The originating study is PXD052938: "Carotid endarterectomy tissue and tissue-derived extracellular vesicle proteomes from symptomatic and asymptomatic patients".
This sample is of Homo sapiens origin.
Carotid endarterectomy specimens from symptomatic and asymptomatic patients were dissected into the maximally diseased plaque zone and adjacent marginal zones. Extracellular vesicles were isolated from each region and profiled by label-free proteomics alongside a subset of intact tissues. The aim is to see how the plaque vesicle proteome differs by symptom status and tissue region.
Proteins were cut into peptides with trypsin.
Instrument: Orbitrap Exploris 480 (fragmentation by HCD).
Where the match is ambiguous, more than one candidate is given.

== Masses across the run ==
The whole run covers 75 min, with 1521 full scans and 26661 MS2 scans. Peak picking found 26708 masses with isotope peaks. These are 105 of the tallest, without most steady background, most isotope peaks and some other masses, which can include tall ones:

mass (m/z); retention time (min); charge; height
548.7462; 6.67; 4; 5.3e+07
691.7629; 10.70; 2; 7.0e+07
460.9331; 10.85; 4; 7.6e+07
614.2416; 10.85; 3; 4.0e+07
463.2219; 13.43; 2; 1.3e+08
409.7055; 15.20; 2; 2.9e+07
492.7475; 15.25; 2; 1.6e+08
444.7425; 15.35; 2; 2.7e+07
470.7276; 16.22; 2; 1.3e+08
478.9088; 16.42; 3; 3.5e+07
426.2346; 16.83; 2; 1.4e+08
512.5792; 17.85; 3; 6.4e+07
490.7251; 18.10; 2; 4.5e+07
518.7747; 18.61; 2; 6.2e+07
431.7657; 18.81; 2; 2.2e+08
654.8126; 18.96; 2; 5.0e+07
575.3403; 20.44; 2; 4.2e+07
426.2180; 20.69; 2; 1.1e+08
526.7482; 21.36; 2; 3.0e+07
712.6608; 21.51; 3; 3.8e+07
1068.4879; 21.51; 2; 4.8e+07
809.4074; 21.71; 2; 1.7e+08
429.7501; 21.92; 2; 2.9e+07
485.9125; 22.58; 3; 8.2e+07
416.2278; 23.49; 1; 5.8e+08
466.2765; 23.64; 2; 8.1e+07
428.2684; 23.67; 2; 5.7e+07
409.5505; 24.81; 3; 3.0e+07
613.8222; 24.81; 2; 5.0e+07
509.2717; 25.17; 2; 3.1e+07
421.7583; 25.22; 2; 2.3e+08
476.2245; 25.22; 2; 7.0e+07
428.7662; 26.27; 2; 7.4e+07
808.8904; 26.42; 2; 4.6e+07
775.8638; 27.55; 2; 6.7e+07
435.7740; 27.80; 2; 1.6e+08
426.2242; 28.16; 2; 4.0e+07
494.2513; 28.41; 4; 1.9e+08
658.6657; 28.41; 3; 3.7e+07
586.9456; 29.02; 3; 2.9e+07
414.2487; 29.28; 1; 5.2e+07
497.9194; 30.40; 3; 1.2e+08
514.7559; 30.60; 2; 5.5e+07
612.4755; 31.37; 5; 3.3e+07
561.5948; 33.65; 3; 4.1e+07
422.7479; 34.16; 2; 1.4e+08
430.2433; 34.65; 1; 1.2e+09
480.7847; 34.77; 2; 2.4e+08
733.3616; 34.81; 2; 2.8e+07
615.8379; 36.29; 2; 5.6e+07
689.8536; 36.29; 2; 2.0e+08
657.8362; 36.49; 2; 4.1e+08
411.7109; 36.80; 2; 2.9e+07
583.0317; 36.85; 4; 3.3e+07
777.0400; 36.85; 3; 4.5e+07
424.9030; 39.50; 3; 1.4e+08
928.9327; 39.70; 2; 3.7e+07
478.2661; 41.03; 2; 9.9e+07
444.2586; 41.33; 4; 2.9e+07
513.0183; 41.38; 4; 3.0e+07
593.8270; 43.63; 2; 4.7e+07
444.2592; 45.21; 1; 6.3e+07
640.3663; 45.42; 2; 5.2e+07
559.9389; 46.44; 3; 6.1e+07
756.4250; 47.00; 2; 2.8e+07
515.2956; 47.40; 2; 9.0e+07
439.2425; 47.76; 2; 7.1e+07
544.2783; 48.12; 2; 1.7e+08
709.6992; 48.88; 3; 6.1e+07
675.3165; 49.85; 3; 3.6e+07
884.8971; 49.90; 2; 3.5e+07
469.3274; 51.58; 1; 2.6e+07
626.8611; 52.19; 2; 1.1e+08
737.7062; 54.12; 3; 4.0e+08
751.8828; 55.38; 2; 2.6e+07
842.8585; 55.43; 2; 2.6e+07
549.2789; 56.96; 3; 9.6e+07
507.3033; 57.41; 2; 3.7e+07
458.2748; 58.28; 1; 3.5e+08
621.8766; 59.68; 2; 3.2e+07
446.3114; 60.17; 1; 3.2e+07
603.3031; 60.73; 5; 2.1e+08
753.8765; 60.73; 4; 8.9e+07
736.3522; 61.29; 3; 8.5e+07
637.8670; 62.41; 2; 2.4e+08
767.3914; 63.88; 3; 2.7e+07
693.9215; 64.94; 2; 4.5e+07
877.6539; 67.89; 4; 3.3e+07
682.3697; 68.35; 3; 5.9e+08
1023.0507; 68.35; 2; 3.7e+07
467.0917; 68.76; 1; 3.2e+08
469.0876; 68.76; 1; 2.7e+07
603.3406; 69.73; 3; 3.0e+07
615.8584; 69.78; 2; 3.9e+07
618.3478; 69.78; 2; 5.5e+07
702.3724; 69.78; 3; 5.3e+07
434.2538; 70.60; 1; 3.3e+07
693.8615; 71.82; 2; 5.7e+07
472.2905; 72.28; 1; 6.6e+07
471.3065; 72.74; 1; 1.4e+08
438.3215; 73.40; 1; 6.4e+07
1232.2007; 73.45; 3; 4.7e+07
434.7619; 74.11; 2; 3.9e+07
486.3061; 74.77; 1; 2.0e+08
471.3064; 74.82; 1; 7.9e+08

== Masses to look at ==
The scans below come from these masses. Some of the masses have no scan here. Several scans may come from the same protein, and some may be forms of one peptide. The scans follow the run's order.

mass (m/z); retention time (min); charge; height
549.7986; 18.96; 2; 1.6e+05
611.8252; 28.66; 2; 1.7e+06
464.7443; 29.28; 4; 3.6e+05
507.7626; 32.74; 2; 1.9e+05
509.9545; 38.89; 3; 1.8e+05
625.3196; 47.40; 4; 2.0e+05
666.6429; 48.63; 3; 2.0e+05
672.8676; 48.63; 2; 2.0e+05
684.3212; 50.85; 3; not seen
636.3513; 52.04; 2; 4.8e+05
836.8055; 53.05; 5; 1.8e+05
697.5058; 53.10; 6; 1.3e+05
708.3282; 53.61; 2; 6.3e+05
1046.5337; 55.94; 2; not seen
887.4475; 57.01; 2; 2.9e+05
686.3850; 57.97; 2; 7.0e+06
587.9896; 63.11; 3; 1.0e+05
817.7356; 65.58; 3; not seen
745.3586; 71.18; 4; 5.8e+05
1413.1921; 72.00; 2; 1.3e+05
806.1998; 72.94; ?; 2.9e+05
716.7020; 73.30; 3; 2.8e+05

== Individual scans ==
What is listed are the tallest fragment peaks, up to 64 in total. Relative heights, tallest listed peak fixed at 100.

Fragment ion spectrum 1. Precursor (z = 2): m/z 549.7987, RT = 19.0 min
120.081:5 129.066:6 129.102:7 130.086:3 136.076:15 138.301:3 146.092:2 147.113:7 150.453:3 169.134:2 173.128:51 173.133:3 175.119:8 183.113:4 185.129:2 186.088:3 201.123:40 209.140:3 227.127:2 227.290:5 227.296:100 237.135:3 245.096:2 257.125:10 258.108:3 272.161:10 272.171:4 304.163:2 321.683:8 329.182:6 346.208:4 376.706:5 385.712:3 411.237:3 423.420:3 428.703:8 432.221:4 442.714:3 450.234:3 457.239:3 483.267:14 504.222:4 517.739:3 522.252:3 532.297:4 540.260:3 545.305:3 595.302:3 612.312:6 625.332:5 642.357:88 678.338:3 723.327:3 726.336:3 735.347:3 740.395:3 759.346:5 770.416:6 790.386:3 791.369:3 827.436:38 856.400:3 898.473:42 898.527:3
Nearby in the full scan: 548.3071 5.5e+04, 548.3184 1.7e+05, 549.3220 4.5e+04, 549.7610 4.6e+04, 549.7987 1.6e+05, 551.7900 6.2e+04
Top hit: SLAGQPLQER (confidence 99%)
Protein: Apolipoprotein E (APOE, P02649)
Assignments: 129.066 is internal-AG, 173.128 is a2, 175.119 is y1, 183.113 is b2-H2O, 185.129 is internal-LA, 186.088 is internal-GQ, 201.123 is b2, 257.125 is internal-AGQ, 258.108 is internal-QE, 272.161 is b3, 304.163 is y2, 321.683 is y5^2, 329.182 is b4, 376.706 is y6-H2O^2, 385.712 is y6^2, 432.221 is y3, 457.239 is b5, 545.305 is y4, 625.332 is y5-NH3, 642.357 is y5, 770.416 is y6, 827.436 is y7, 898.473 is y8

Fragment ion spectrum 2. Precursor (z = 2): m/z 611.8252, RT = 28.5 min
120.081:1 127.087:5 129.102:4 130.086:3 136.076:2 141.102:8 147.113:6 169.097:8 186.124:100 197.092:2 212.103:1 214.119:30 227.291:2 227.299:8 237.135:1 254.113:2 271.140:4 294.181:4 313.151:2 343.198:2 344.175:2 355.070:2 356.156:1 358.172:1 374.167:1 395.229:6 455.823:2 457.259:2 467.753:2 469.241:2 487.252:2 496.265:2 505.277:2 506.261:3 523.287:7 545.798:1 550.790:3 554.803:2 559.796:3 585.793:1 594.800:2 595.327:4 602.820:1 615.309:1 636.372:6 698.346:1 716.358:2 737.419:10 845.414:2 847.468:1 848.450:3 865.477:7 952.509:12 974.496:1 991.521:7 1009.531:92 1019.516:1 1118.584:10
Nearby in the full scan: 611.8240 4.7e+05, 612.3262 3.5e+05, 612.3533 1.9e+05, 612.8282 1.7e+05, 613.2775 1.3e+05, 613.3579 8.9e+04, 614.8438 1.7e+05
Top hit: NVGSQTLQTFK (confidence 99%)
Protein: Integrin alpha-IIb (ITGA2B, P08514)
Assignments: 120.081 is imm. F, 129.102 is y1-H2O, 130.086 is y1-NH3, 147.113 is y1, 186.124 is a2, 197.092 is b2-NH3, 214.119 is b2, 254.113 is b3-NH3, 271.140 is b3, 294.181 is y2, 343.198 is internal-QTL, 358.172 is b4, 374.167 is internal-GSQT, 395.229 is y3, 467.753 is y8-H2O^2, 496.265 is y9-H2O^2, 505.277 is y4-H2O, 506.261 is y4-NH3, 523.287 is y4, 545.798 is y10-H2O^2, 554.803 is y10^2, 602.820 is p-H2O^2, 636.372 is y5, 737.419 is y6, 847.468 is y7-H2O, 848.450 is y7-NH3, 865.477 is y7, 952.509 is y8, 991.521 is y9-H2O, 1009.531 is y9

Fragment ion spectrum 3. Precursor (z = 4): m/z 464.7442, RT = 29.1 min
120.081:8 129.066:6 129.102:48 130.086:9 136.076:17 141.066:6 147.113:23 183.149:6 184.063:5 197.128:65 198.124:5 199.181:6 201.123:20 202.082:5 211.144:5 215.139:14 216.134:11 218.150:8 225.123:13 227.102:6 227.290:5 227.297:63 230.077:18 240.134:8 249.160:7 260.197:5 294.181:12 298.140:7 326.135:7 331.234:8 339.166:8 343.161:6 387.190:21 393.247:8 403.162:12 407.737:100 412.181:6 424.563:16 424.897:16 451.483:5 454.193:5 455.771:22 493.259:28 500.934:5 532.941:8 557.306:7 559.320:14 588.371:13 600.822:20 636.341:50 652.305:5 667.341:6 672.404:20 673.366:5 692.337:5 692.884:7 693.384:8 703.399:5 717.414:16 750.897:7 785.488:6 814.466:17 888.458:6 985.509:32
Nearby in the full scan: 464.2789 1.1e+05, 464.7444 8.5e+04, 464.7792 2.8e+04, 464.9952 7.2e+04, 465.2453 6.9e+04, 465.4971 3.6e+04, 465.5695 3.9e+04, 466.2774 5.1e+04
Top hit: ELNDIASKPSQEHIFK (confidence 99%)
Protein: Integrin alpha-X (ITGAX, P20702)
Assignments: 120.081 is imm. F, 129.102 is y1-H2O, 130.086 is y1-NH3, 147.113 is y1, 215.139 is a2, 294.181 is y2, 339.166 is b3-H2O, 343.161 is internal-LND, 387.190 is internal-DIAS, 424.563 is y11^3, 424.897 is y11^3 isotope, 454.193 is b4-H2O, 493.259 is y8^2, 557.306 is y9^2, 600.822 is y10^2, 636.341 is y11^2, 673.366 is y5, 692.337 is internal-PSQEHI, 692.884 is y12^2, 693.384 is y12^2 isotope, 888.458 is y7, 985.509 is y8

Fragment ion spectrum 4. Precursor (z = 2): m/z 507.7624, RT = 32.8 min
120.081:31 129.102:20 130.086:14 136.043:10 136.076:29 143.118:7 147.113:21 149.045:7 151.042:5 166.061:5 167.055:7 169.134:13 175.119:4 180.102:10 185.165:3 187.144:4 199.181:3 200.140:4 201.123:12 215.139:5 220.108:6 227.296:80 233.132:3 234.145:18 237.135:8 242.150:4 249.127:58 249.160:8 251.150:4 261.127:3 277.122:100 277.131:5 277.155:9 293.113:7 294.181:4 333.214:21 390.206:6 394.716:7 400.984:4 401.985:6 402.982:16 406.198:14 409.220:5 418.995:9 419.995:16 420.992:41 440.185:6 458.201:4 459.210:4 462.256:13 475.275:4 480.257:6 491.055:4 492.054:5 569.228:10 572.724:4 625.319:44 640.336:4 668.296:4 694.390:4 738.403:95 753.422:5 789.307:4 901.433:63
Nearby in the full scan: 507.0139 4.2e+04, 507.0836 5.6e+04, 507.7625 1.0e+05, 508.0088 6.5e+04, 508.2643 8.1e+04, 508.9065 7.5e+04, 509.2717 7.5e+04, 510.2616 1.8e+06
Top hit: LM[+31.9898]IYEVSK (confidence 90%)
Protein: Immunoglobulin lambda variable 2-8 (IGLV2-8, P01709)
Assignments: 129.102 is y1-H2O, 130.086 is y1-NH3, 136.076 is imm. Y, 147.113 is y1, 234.145 is y2, 249.127 is a2, 249.160 is internal-IY-CO, 277.122 is b2, 277.155 is internal-IY, 293.113 is internal-YE, 333.214 is y3, 390.206 is b3, 406.198 is internal-IYE, 440.185 is internal-M[+31.9898]IY, 462.256 is y4, 569.228 is internal-M[+31.9898]IYE, 625.319 is y5, 738.403 is y6, 901.433 is y7

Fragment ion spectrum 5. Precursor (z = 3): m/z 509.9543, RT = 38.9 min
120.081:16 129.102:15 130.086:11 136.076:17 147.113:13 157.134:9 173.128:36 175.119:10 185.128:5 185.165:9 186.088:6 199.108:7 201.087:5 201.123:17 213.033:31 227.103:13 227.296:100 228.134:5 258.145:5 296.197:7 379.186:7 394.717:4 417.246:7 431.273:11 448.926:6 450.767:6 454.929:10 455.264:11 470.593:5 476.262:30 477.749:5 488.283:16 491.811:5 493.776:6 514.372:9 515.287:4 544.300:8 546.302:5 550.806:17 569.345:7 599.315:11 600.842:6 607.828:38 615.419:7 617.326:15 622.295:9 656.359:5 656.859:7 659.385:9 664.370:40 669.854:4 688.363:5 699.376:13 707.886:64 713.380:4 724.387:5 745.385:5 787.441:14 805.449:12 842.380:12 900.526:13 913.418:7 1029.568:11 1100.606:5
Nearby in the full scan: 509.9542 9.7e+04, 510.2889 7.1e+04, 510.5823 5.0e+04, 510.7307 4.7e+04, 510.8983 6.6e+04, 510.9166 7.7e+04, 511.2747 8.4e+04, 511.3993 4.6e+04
Top hit: LSLNAELQLDRQK (confidence 99%)
Protein: Integrin alpha-IIb (ITGA2B, P08514)
Assignments: 129.102 is y1-H2O, 130.086 is y1-NH3, 147.113 is y1, 173.128 is a2, 186.088 is internal-NA, 201.087 is internal-AE, 201.123 is b2, 228.134 is internal-LN, 258.145 is y2-NH3, 296.197 is b3-H2O, 431.273 is y3, 450.767 is y7^2, 515.287 is y8^2, 546.302 is y4, 550.806 is y9^2, 599.315 is y10-NH3^2, 607.828 is y10^2, 659.385 is y5, 664.370 is y11^2, 699.376 is y12-NH3^2, 707.886 is y12^2, 724.387 is b7-NH3, 787.441 is y6, 900.526 is y7, 1029.568 is y8, 1100.606 is y9

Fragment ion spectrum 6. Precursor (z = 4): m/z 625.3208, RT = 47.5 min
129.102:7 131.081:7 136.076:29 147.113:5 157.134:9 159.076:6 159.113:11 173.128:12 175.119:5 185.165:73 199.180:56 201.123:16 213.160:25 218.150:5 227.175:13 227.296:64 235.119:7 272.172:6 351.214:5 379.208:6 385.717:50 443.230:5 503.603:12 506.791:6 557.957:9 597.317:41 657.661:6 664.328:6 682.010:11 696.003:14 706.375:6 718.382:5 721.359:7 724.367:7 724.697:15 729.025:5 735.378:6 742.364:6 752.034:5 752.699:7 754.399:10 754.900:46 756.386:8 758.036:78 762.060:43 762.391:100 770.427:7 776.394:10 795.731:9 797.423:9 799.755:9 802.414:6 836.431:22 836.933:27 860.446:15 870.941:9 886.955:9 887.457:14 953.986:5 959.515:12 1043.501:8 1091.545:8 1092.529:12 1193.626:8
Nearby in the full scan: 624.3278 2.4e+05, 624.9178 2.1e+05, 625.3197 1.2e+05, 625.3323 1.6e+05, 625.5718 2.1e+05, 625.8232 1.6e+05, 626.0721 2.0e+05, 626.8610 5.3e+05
Top hit: LISVDTEHSNIYLQN[+0.9840]GPDRIGR (confidence 98%)
Protein: Ceruloplasmin (CP, P00450)
Assignments: 136.076 is imm. Y, 175.119 is y1, 199.180 is a2, 227.175 is b2, 385.717 is y7^2, 443.230 is y8^2, 657.661 is y17^3, 696.003 is y18^3, 729.025 is y19^3, 756.386 is b20^3, 758.036 is y20^3, 770.427 is y7, 795.731 is y21^3, 802.414 is y14^2, 870.941 is y15^2, 1043.501 is y18^2

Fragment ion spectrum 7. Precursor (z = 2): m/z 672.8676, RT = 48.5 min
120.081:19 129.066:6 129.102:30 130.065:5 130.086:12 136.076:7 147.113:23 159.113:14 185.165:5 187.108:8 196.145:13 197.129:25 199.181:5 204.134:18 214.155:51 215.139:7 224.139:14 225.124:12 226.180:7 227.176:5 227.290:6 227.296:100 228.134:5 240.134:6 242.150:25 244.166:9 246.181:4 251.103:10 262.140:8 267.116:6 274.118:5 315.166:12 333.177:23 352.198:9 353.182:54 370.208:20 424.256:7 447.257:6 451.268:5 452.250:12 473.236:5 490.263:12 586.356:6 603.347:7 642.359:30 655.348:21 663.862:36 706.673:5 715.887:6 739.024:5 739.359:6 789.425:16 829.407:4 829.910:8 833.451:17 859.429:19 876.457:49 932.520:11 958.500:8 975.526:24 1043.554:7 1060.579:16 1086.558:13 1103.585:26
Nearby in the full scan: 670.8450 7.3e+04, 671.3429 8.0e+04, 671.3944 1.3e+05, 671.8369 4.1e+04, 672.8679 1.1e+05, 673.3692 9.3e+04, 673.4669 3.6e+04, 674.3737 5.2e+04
Top hit: QLQSGKALADWK (confidence 85%)
Protein: Myosin-15 (MYH15, Q9Y2K3)
Assignments: 129.102 is y1-H2O, 130.086 is y1-NH3, 147.113 is y1, 214.155 is a2, 224.139 is b2-H2O, 225.124 is b2-NH3, 242.150 is b2, 353.182 is b3-NH3, 370.208 is b3, 642.359 is b6, 663.862 is p-H2O^2, 958.500 is y9-NH3, 975.526 is y9, 1086.558 is y10-NH3, 1103.585 is y10

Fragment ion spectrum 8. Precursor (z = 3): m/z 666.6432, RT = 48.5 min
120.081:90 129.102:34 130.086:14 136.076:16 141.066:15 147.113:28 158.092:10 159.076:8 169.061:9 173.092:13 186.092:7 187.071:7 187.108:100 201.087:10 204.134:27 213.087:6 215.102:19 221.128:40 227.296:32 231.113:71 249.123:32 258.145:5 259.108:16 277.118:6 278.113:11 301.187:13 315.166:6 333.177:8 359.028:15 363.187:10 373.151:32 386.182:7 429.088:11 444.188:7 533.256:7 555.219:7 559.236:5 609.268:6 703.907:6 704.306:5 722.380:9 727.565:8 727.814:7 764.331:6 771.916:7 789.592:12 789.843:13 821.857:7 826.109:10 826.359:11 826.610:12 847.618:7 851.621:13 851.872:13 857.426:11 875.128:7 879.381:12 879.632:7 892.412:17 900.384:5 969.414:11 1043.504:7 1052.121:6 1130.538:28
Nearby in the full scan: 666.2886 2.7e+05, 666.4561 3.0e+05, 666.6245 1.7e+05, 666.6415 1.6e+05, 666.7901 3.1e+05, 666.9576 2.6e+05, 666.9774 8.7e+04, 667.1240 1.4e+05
Top hit: DVGGYNYVSWYQQHPGK (confidence 90%)
Protein: Immunoglobulin lambda variable 2-8 (IGLV2-8, P01709) (or a close relative)
Assignments: 129.102 is y1-H2O, 130.086 is y1-NH3, 136.076 is imm. Y, 147.113 is y1, 187.108 is a2, 204.134 is y2, 215.102 is b2, 278.113 is internal-GGY, 301.187 is y3, 857.426 is y7, 892.412 is y15^2, 1043.504 is y8, 1130.538 is y9

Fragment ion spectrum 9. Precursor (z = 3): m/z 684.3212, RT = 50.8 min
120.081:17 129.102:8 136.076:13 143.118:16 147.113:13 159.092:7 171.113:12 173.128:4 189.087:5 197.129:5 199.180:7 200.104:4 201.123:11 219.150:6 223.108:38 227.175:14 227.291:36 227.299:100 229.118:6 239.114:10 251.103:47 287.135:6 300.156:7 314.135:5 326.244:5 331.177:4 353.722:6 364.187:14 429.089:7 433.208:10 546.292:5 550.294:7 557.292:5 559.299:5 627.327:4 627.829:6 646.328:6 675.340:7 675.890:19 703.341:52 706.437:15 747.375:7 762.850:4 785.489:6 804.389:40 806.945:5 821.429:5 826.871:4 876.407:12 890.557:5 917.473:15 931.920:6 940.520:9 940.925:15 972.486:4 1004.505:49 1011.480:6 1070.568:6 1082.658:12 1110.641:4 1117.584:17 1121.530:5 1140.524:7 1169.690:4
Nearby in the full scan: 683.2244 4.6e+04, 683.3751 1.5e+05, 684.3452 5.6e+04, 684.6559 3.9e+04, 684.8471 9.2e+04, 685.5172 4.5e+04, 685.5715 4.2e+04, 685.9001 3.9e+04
Top hit: AVEVEWDYSPQREWEK (confidence 75%)
Protein: Ceruloplasmin (CP, P00450), if the peptide is right
Assignments: 129.102 is y1-H2O, 136.076 is imm. Y, 143.118 is a2, 147.113 is y1, 159.092 is imm. W, 171.113 is b2, 223.108 is y3-NH3^2, 287.135 is y4-H2O^2, 300.156 is b3, 747.375 is y5, 826.871 is y12^2, 876.407 is y13^2, 931.920 is y14-H2O^2, 940.925 is y14^2, 972.486 is y7

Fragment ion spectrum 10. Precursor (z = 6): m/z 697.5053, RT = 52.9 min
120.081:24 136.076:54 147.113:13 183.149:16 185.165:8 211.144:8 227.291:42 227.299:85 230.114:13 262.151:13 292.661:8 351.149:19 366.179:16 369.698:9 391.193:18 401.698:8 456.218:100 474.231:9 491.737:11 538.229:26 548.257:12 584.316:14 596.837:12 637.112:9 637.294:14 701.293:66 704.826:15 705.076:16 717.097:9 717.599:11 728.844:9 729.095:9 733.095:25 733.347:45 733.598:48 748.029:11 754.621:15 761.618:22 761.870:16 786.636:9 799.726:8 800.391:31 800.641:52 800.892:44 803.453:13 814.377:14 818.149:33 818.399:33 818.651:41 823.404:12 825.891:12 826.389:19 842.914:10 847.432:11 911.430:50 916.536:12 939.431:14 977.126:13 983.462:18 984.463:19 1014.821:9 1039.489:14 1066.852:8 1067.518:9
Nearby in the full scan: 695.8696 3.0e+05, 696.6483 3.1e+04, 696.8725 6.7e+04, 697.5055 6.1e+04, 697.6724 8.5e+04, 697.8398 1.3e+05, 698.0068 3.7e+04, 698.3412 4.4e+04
Top hit: LRGEQM[+15.9949]ASYFGHSVAVTDVNGDGRHDLLVGAPLYM[+15.9949]ESR (confidence 90%)
Protein: Integrin alpha-IIb (ITGA2B, P08514)
Assignments: 120.081 is imm. F, 136.076 is imm. Y, 183.149 is internal-PL-CO, 211.144 is internal-PL, 262.151 is y2, 292.661 is b5^2, 351.149 is y5^2, 366.179 is b6^2, 391.193 is y3, 401.698 is b7^2, 456.218 is y7^2, 474.231 is y4-CH4SO, 491.737 is y8^2, 538.229 is y4, 584.316 is b5, 637.294 is y5-CH4SO, 701.293 is y5, 800.391 is y14-NH3^2, 800.892 is y14-NH3^2 isotope, 814.377 is y6, 825.891 is b15^2, 826.389 is b15^2 isotope, 847.432 is y7-CH4SO, 911.430 is y7, 939.431 is b26^3, 977.126 is b27^3, 983.462 is b18^2, 1014.821 is b28^3, 1039.489 is y9, 1066.852 is b30^3

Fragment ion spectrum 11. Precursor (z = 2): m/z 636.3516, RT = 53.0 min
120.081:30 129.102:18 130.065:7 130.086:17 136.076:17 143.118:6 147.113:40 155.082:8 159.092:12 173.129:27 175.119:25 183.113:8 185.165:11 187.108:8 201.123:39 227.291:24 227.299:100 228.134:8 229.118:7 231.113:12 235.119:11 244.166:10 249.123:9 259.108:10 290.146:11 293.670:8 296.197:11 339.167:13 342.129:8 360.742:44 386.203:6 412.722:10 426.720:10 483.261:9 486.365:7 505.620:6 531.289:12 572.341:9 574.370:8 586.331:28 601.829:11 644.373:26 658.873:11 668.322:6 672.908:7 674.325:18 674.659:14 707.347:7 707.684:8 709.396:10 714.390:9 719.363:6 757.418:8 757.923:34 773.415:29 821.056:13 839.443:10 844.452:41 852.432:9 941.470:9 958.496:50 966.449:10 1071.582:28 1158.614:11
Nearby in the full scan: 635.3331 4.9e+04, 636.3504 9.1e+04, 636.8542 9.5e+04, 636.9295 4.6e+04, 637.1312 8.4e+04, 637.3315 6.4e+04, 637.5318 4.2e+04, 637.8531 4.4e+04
Relative to scan 5, the neutral mass is about 256.15 Da lighter. Shared peaks include that scan's b2. Moved by the same mass: that scan's y3 to 175.119 (y1 here), y4 to 290.146 (y2 here), y6 to 531.289 (y4 here), y7 to 644.373 (y5 here), y8 to 773.415 (y6 here).
Top hit: LSLNAELQLDR (confidence 99%)
Protein: Integrin alpha-IIb (ITGA2B, P08514)
Assignments: 173.129 is a2, 175.119 is y1, 183.113 is b2-H2O, 201.123 is b2, 290.146 is y2, 296.197 is b3-H2O, 386.203 is y3-NH3, 531.289 is y4, 644.373 is y5, 773.415 is y6, 844.452 is y7, 941.470 is y8-NH3, 958.496 is y8, 1071.582 is y9, 1158.614 is y10

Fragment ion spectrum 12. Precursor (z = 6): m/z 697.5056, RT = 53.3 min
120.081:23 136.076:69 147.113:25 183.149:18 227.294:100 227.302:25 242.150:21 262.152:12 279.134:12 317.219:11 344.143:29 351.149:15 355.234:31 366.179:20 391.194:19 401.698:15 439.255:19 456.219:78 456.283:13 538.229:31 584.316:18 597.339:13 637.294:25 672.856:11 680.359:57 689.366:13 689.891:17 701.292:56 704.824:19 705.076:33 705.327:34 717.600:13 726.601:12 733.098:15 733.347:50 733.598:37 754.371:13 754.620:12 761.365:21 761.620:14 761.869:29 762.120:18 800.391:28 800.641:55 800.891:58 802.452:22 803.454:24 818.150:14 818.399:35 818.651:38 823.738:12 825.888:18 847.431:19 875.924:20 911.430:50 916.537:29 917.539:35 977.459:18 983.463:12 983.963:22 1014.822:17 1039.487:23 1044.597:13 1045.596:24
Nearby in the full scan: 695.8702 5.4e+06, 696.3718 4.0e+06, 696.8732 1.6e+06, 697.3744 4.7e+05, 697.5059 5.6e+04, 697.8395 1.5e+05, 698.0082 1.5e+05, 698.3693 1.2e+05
The same precursor as scan 10 and at about the same time. Recurring here: scan 10's y2, y3, y4, y5, y5^2, y7, y7^2 and y9.
Top hit: LRGEQM[+15.9949]ASYFGHSVAVTDVNGDGRHDLLVGAPLYM[+15.9949]ESR (confidence 90%)
Protein: Integrin alpha-IIb (ITGA2B, P08514)
Assignments: 120.081 is imm. F, 136.076 is imm. Y, 262.152 is y2, 351.149 is y5^2, 366.179 is b6^2, 391.194 is y3, 401.698 is b7^2, 456.219 is y7^2, 538.229 is y4, 584.316 is b5, 637.294 is y5-CH4SO, 701.292 is y5, 800.391 is y14-NH3^2, 825.888 is b15^2, 847.431 is y7-CH4SO, 911.430 is y7, 983.463 is b18^2, 983.963 is b18^2 isotope, 1014.822 is b28^3, 1039.487 is y9

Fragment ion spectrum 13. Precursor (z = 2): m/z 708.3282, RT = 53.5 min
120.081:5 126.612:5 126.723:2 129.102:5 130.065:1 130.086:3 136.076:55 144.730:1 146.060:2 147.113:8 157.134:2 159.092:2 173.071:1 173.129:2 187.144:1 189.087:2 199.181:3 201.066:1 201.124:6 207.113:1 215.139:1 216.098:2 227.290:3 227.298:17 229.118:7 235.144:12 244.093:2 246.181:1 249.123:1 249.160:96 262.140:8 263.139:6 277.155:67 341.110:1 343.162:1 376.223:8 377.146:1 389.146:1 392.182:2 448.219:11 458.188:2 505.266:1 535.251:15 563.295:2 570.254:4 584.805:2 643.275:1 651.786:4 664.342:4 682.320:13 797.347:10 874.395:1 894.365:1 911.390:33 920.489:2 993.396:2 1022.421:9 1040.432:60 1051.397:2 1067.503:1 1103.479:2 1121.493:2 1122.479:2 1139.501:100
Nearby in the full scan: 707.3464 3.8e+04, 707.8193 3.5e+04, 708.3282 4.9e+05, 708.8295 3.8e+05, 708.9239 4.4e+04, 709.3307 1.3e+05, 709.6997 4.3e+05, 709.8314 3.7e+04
Top hit: IYVENDFSWDK (confidence 99%)
Protein: Integrin alpha-IIb (ITGA2B, P08514)
Assignments: 120.081 is imm. F, 129.102 is y1-H2O, 130.086 is y1-NH3, 136.076 is imm. Y, 147.113 is y1, 159.092 is imm. W, 201.124 is internal-VE-CO, 216.098 is internal-EN-CO, 229.118 is internal-VE, 235.144 is internal-YV-CO, 244.093 is internal-EN, 249.160 is a2, 262.140 is y2, 263.139 is internal-YV, 277.155 is b2, 343.162 is internal-VEN, 376.223 is b3, 377.146 is internal-NDF, 389.146 is internal-SWD, 392.182 is internal-YVE, 448.219 is y3, 458.188 is internal-VEND, 505.266 is b4, 535.251 is y4, 570.254 is y9^2, 643.275 is y10-NH3^2, 651.786 is y10^2, 682.320 is y5, 797.347 is y6, 894.365 is y7-NH3, 911.390 is y7, 1022.421 is y8-H2O, 1040.432 is y8, 1121.493 is y9-H2O, 1122.479 is y9-NH3, 1139.501 is y9

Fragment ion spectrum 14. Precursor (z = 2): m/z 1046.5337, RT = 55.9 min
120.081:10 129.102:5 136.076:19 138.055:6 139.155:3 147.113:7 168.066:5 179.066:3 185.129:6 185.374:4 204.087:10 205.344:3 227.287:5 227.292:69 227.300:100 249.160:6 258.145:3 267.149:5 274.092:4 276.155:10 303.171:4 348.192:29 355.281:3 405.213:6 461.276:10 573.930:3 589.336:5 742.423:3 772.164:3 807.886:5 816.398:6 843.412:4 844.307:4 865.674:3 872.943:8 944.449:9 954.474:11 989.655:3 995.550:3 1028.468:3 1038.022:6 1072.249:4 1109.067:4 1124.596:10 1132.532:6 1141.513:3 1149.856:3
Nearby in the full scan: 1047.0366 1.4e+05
Top hit: ALYLQYTDETFRTTIEK (confidence 99%)
Protein: Ceruloplasmin (CP, P00450)
Assignments: 120.081 is imm. F, 129.102 is y1-H2O, 136.076 is imm. Y, 147.113 is y1, 185.129 is b2, 258.145 is y2-H2O, 276.155 is y2, 348.192 is b3, 405.213 is internal-YLQ, 461.276 is b4, 589.336 is b5, 807.886 is y13-NH3^2, 816.398 is y13^2, 843.412 is b14-H2O^2, 872.943 is y14^2, 954.474 is y15^2, 995.550 is y8, 1038.022 is p-NH3^2, 1124.596 is y9

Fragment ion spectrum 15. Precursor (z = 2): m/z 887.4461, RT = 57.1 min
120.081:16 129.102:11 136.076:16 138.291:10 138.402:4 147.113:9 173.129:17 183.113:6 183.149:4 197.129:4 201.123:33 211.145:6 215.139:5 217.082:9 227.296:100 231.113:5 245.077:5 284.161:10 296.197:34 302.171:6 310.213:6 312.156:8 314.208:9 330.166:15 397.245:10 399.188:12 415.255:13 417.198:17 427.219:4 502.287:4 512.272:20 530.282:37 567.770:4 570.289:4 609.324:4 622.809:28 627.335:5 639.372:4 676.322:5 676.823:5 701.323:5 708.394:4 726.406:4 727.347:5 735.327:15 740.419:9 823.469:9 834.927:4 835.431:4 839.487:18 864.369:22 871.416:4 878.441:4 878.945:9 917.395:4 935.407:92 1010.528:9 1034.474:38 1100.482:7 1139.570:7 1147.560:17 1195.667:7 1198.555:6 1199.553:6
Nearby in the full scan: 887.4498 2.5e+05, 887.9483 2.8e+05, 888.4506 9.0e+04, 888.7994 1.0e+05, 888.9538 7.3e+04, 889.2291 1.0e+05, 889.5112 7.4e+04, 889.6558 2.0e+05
Top hit: LSLTDPLVAERAGTDES (confidence 99%)
Protein: Platelet glycoprotein Ib beta chain (GP1BB, P13224)
Assignments: 173.129 is a2, 183.113 is b2-H2O, 183.149 is internal-PL-CO, 197.129 is internal-LT-H2O, 201.123 is b2, 211.145 is internal-PL, 215.139 is internal-LT, 217.082 is y2-H2O, 245.077 is internal-DE, 284.161 is internal-SLT-H2O, 296.197 is b3-H2O, 302.171 is internal-SLT, 310.213 is internal-PLV, 312.156 is internal-LTD-H2O, 314.208 is b3, 330.166 is internal-LTD, 397.245 is b4-H2O, 415.255 is b4, 417.198 is internal-SLTD, 427.219 is internal-LTDP, 502.287 is a5, 512.272 is b5-H2O, 530.282 is b5, 609.324 is b6-H2O, 622.809 is y12^2, 627.335 is b6, 735.327 is y7, 740.419 is b7, 834.927 is b16^2, 835.431 is b16^2 isotope, 839.487 is b8, 864.369 is y8, 878.441 is p-H2O^2, 917.395 is y9-H2O, 935.407 is y9, 1034.474 is y10, 1147.560 is y11, 1195.667 is b11

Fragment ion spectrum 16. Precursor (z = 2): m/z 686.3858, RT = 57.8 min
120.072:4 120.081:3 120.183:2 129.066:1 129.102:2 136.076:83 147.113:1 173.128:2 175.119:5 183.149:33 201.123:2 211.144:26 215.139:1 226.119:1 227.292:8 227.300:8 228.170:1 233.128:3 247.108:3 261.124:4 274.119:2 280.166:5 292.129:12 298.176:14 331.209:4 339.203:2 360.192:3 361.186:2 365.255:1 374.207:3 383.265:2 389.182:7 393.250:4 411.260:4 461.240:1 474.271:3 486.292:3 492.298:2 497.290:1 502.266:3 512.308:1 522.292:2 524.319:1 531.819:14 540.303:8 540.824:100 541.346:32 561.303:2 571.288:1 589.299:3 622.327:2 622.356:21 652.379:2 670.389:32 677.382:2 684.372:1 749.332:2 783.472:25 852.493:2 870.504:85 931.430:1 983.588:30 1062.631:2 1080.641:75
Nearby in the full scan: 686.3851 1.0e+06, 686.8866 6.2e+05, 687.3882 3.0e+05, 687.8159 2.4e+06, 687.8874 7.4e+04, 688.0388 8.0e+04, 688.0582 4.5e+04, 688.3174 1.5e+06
Top hit: GAYPLSIEPIGVR (confidence 99%)
Protein: Ceruloplasmin (CP, P00450)
Assignments: 129.066 is b2, 136.076 is imm. Y, 173.128 is internal-LS-CO, 175.119 is y1, 183.149 is internal-PL-CO, 201.123 is internal-LS, 211.144 is internal-PL, 233.128 is internal-YP-CO, 261.124 is internal-YP, 274.119 is b3-H2O, 280.166 is internal-PLS-H2O, 292.129 is b3, 298.176 is internal-PLS, 331.209 is y3, 361.186 is a4, 374.207 is internal-YPL, 389.182 is b4, 411.260 is internal-PLSI, 461.240 is internal-YPLS, 474.271 is a5, 492.298 is y9^2, 502.266 is b5, 524.319 is y5-NH3, 531.819 is y10-H2O^2, 540.303 is internal-PLSIE, 540.824 is y10^2, 541.346 is y5, 561.303 is a6, 571.288 is b6-H2O, 589.299 is b6, 622.356 is y11^2, 652.379 is y6-H2O, 670.389 is y6, 677.382 is p-H2O^2, 684.372 is b7-H2O, 783.472 is y7, 852.493 is y8-H2O, 870.504 is y8, 983.588 is y9, 1062.631 is y10-H2O, 1080.641 is y10

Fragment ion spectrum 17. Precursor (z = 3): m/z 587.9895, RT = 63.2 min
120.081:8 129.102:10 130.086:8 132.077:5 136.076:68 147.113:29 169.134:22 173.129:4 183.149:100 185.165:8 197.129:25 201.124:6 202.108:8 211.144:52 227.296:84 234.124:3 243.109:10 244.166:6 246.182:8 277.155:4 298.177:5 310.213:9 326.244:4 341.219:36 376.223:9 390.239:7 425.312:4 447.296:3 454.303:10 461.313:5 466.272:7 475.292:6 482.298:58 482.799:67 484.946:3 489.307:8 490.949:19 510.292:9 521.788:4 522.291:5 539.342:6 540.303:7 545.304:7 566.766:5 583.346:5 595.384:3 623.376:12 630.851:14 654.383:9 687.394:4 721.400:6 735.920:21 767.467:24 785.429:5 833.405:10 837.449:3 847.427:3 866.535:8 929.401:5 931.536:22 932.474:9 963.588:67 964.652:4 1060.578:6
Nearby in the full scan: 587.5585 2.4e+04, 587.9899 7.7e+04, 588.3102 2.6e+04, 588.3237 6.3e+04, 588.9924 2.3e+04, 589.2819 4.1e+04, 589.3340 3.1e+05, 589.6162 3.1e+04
Against scan 16, the neutral mass is about 390.19 Da heavier. Moved by the same mass, divided by the ion's charge: that scan's y3 to 721.400 (y6 here), y5 to 931.536 (y8 here), y6 to 1060.578 (y9 here), y9^2 to 687.394 (y12^2 here), y10^2 to 735.920 (y13^2 here).
Top hit: GAYPLSIEPIGVRFN[+0.9840]K (confidence 85%)
Protein: Ceruloplasmin (CP, P00450)
Assignments: 120.081 is imm. F, 129.102 is y1-H2O, 130.086 is y1-NH3, 136.076 is imm. Y, 147.113 is y1, 466.272 is y8^2, 490.949 is y13^3, 521.788 is y9-H2O^2, 545.304 is y14^3, 630.851 is y11^2, 687.394 is y12^2, 721.400 is y6, 735.920 is y13^2, 931.536 is y8, 1060.578 is y9

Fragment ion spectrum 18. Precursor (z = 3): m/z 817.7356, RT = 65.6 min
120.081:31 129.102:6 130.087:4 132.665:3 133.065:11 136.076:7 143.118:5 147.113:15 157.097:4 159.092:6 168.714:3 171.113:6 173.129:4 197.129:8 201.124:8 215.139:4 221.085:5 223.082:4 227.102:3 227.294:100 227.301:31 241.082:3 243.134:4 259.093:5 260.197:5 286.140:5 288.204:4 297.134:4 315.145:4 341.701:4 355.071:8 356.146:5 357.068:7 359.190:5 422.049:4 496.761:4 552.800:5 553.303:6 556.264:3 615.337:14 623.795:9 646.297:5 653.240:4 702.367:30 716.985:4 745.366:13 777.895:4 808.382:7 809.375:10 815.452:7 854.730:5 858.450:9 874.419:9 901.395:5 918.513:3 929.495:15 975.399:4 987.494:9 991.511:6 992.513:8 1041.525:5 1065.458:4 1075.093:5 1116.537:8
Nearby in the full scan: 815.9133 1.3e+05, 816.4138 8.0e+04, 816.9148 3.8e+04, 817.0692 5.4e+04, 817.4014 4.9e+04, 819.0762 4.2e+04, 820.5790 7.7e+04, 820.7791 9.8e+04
Top hit: DRQM[+15.9949]VVLEEEFQNISPEELK isolated at M+2 (confidence 99%)
Protein: Glia maturation factor gamma (GMFG, O60234)
Assignments: 120.081 is imm. F, 129.102 is y1-H2O, 130.087 is y1-NH3, 147.113 is y1, 260.197 is y2, 356.146 is internal-PEE, 615.337 is y5, 646.297 is b5, 702.367 is y6, 745.366 is b6, 815.452 is y7, 858.450 is b7, 874.419 is b14^2, 929.495 is y8, 987.494 is b8, 1116.537 is b9

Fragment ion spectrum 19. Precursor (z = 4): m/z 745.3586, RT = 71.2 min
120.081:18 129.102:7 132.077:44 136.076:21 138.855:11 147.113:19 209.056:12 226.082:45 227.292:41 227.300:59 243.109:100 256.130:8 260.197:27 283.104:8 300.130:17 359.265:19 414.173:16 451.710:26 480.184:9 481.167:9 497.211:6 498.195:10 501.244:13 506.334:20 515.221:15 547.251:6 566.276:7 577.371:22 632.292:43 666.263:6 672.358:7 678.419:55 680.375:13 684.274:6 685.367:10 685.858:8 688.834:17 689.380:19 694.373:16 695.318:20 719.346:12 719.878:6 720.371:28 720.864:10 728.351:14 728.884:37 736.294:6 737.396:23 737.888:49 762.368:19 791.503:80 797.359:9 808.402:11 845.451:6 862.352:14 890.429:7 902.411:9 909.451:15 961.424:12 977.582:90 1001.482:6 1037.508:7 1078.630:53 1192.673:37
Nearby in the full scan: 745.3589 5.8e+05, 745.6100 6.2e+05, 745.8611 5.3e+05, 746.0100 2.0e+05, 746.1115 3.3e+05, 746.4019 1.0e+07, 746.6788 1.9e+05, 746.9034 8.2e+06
Top hit: HRGVYSSDVFDIFPGTYQTLEM[+15.9949]FPR (confidence 90%)
Protein: Ceruloplasmin (CP, P00450)
Assignments: 120.081 is imm. F, 136.076 is imm. Y, 451.710 is b8^2, 501.244 is b9^2, 566.276 is y4, 632.292 is b11^2, 688.834 is b12^2, 695.318 is y5, 719.346 is y12-H2O^2, 728.351 is y12^2, 762.368 is b13^2, 808.402 is y6, 845.451 is y7-CH4SO, 902.411 is b8, 909.451 is y7, 1001.482 is b9, 1037.508 is y8

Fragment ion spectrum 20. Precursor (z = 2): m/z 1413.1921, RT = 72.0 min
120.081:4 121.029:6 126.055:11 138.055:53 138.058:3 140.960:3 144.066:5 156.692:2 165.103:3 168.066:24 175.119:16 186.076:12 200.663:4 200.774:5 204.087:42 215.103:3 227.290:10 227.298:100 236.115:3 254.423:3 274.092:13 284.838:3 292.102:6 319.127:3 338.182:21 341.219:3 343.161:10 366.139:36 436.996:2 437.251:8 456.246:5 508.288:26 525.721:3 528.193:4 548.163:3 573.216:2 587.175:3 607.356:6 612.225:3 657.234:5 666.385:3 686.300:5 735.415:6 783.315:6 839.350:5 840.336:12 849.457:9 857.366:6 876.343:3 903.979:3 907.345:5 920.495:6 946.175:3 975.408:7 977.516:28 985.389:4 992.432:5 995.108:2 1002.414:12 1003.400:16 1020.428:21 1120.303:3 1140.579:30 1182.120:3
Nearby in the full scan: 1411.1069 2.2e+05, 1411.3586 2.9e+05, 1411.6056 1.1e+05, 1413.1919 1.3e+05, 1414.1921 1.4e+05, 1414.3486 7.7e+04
Top hit: GAVDIDDNGYPDLIVGAYGANQVAVYR (confidence 99%)
Protein: Integrin alpha-IIb (ITGA2B, P08514)
Assignments: 175.119 is y1, 338.182 is y2, 341.219 is internal-IVGA, 343.161 is b4, 437.251 is y3, 456.246 is b5, 508.288 is y4, 607.356 is y5, 686.300 is b7, 735.415 is y6, 783.315 is b8-NH3, 839.350 is b9-H2O, 840.336 is b9-NH3, 849.457 is y7, 857.366 is b9, 920.495 is y8, 977.516 is y9, 992.432 is a10, 1002.414 is b10-H2O, 1003.400 is b10-NH3, 1020.428 is b10, 1140.579 is y10

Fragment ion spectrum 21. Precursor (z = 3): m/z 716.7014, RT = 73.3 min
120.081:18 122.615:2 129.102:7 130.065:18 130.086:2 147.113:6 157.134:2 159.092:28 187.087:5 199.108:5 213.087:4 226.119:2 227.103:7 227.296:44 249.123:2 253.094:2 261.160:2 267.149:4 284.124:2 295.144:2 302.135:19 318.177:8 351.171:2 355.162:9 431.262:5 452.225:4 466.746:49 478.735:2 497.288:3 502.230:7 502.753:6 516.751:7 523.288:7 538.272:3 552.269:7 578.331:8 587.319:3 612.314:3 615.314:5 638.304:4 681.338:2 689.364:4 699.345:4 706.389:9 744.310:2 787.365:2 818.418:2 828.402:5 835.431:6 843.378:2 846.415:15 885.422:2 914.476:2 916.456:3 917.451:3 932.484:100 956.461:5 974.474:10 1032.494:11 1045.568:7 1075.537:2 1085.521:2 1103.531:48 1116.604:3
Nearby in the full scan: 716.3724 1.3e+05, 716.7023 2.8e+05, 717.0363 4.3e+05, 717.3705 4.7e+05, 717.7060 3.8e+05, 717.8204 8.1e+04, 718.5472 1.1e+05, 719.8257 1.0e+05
Top hit: FLVHDSFWALPEQFLGNK (confidence 99%)
Protein: Basement membrane-specific heparan sulfate proteoglycan core protein (HSPG2, P98160)
Assignments: 120.081 is imm. F, 129.102 is y1-H2O, 130.086 is y1-NH3, 147.113 is y1, 159.092 is imm. W, 199.108 is internal-PE-CO, 227.103 is internal-PE, 253.094 is internal-HD, 261.160 is b2, 318.177 is y3, 355.162 is internal-PEQ, 431.262 is y4, 466.746 is y8^2, 497.288 is b4, 502.230 is internal-PEQF, 516.751 is b8^2, 523.288 is y9^2, 552.269 is b9^2, 578.331 is y5, 612.314 is b5, 615.314 is internal-PEQFL, 681.338 is b6-H2O, 689.364 is y6-NH3, 699.345 is b6, 706.389 is y6, 818.418 is a7, 828.402 is b7-H2O, 835.431 is y7, 846.415 is b7, 914.476 is y8-H2O, 932.484 is y8, 1032.494 is b8, 1045.568 is y9, 1075.537 is a9, 1085.521 is b9-H2O, 1103.531 is b9, 1116.604 is y10

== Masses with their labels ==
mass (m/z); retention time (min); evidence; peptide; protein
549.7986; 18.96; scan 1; SLAGQPLQER; APOE
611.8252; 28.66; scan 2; NVGSQTLQTFK; ITGA2B
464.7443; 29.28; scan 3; ELNDIASKPSQEHIFK; ITGAX
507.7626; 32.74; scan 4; LM[+31.9898]IYEVSK; IGLV2-8
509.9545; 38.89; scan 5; LSLNAELQLDRQK; ITGA2B
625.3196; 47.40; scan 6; LISVDTEHSNIYLQN[+0.9840]GPDRIGR; CP
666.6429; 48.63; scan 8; DVGGYNYVSWYQQHPGK; IGLV2-8 (or a close relative)
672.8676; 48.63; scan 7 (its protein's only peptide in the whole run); QLQSGKALADWK; MYH15 (rests on one peptide)
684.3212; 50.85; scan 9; AVEVEWDYSPQREWEK (uncertain); CP, if the peptide is right
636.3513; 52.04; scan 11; LSLNAELQLDR; ITGA2B
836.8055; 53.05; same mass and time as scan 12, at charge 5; LRGEQM[+15.9949]ASYFGHSVAVTDVNGDGRHDLLVGAPLYM[+15.9949]ESR; ITGA2B
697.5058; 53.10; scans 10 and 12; LRGEQM[+15.9949]ASYFGHSVAVTDVNGDGRHDLLVGAPLYM[+15.9949]ESR; ITGA2B
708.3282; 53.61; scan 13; IYVENDFSWDK; ITGA2B
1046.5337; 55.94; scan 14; ALYLQYTDETFRTTIEK; CP
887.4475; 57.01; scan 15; LSLTDPLVAERAGTDES; GP1BB
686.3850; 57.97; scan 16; GAYPLSIEPIGVR; CP
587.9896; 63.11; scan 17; GAYPLSIEPIGVRFN[+0.9840]K; CP
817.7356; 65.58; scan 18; DRQM[+15.9949]VVLEEEFQNISPEELK isolated at M+2; GMFG
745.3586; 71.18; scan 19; HRGVYSSDVFDIFPGTYQTLEM[+15.9949]FPR; CP
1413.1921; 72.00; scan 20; GAVDIDDNGYPDLIVGAYGANQVAVYR; ITGA2B
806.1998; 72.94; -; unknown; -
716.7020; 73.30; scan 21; FLVHDSFWALPEQFLGNK; HSPG2

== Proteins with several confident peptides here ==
- Scans 2, 5, 10, 11, 12, 13 and 20: 6 peptides of Integrin alpha-IIb (ITGA2B, P08514). These scans cover residues 109-119, 185-195, 311-348, 454-480 and 533-545 of its 1039 residues.
- Scans 4 and 8: 2 peptides of Immunoglobulin lambda variable 2-8 (IGLV2-8, P01709). These scans cover residues 47-63 and 67-74 of its 118 residues. 1 of the peptides could also come from a close relative.
- Scans 6, 14, 16, 17 and 19: 5 peptides of Ceruloplasmin (CP, P00450). These scans cover residues 44-65, 70-86, 469-484 and 1007-1031 of its 1065 residues. Scan 9 may belong here too.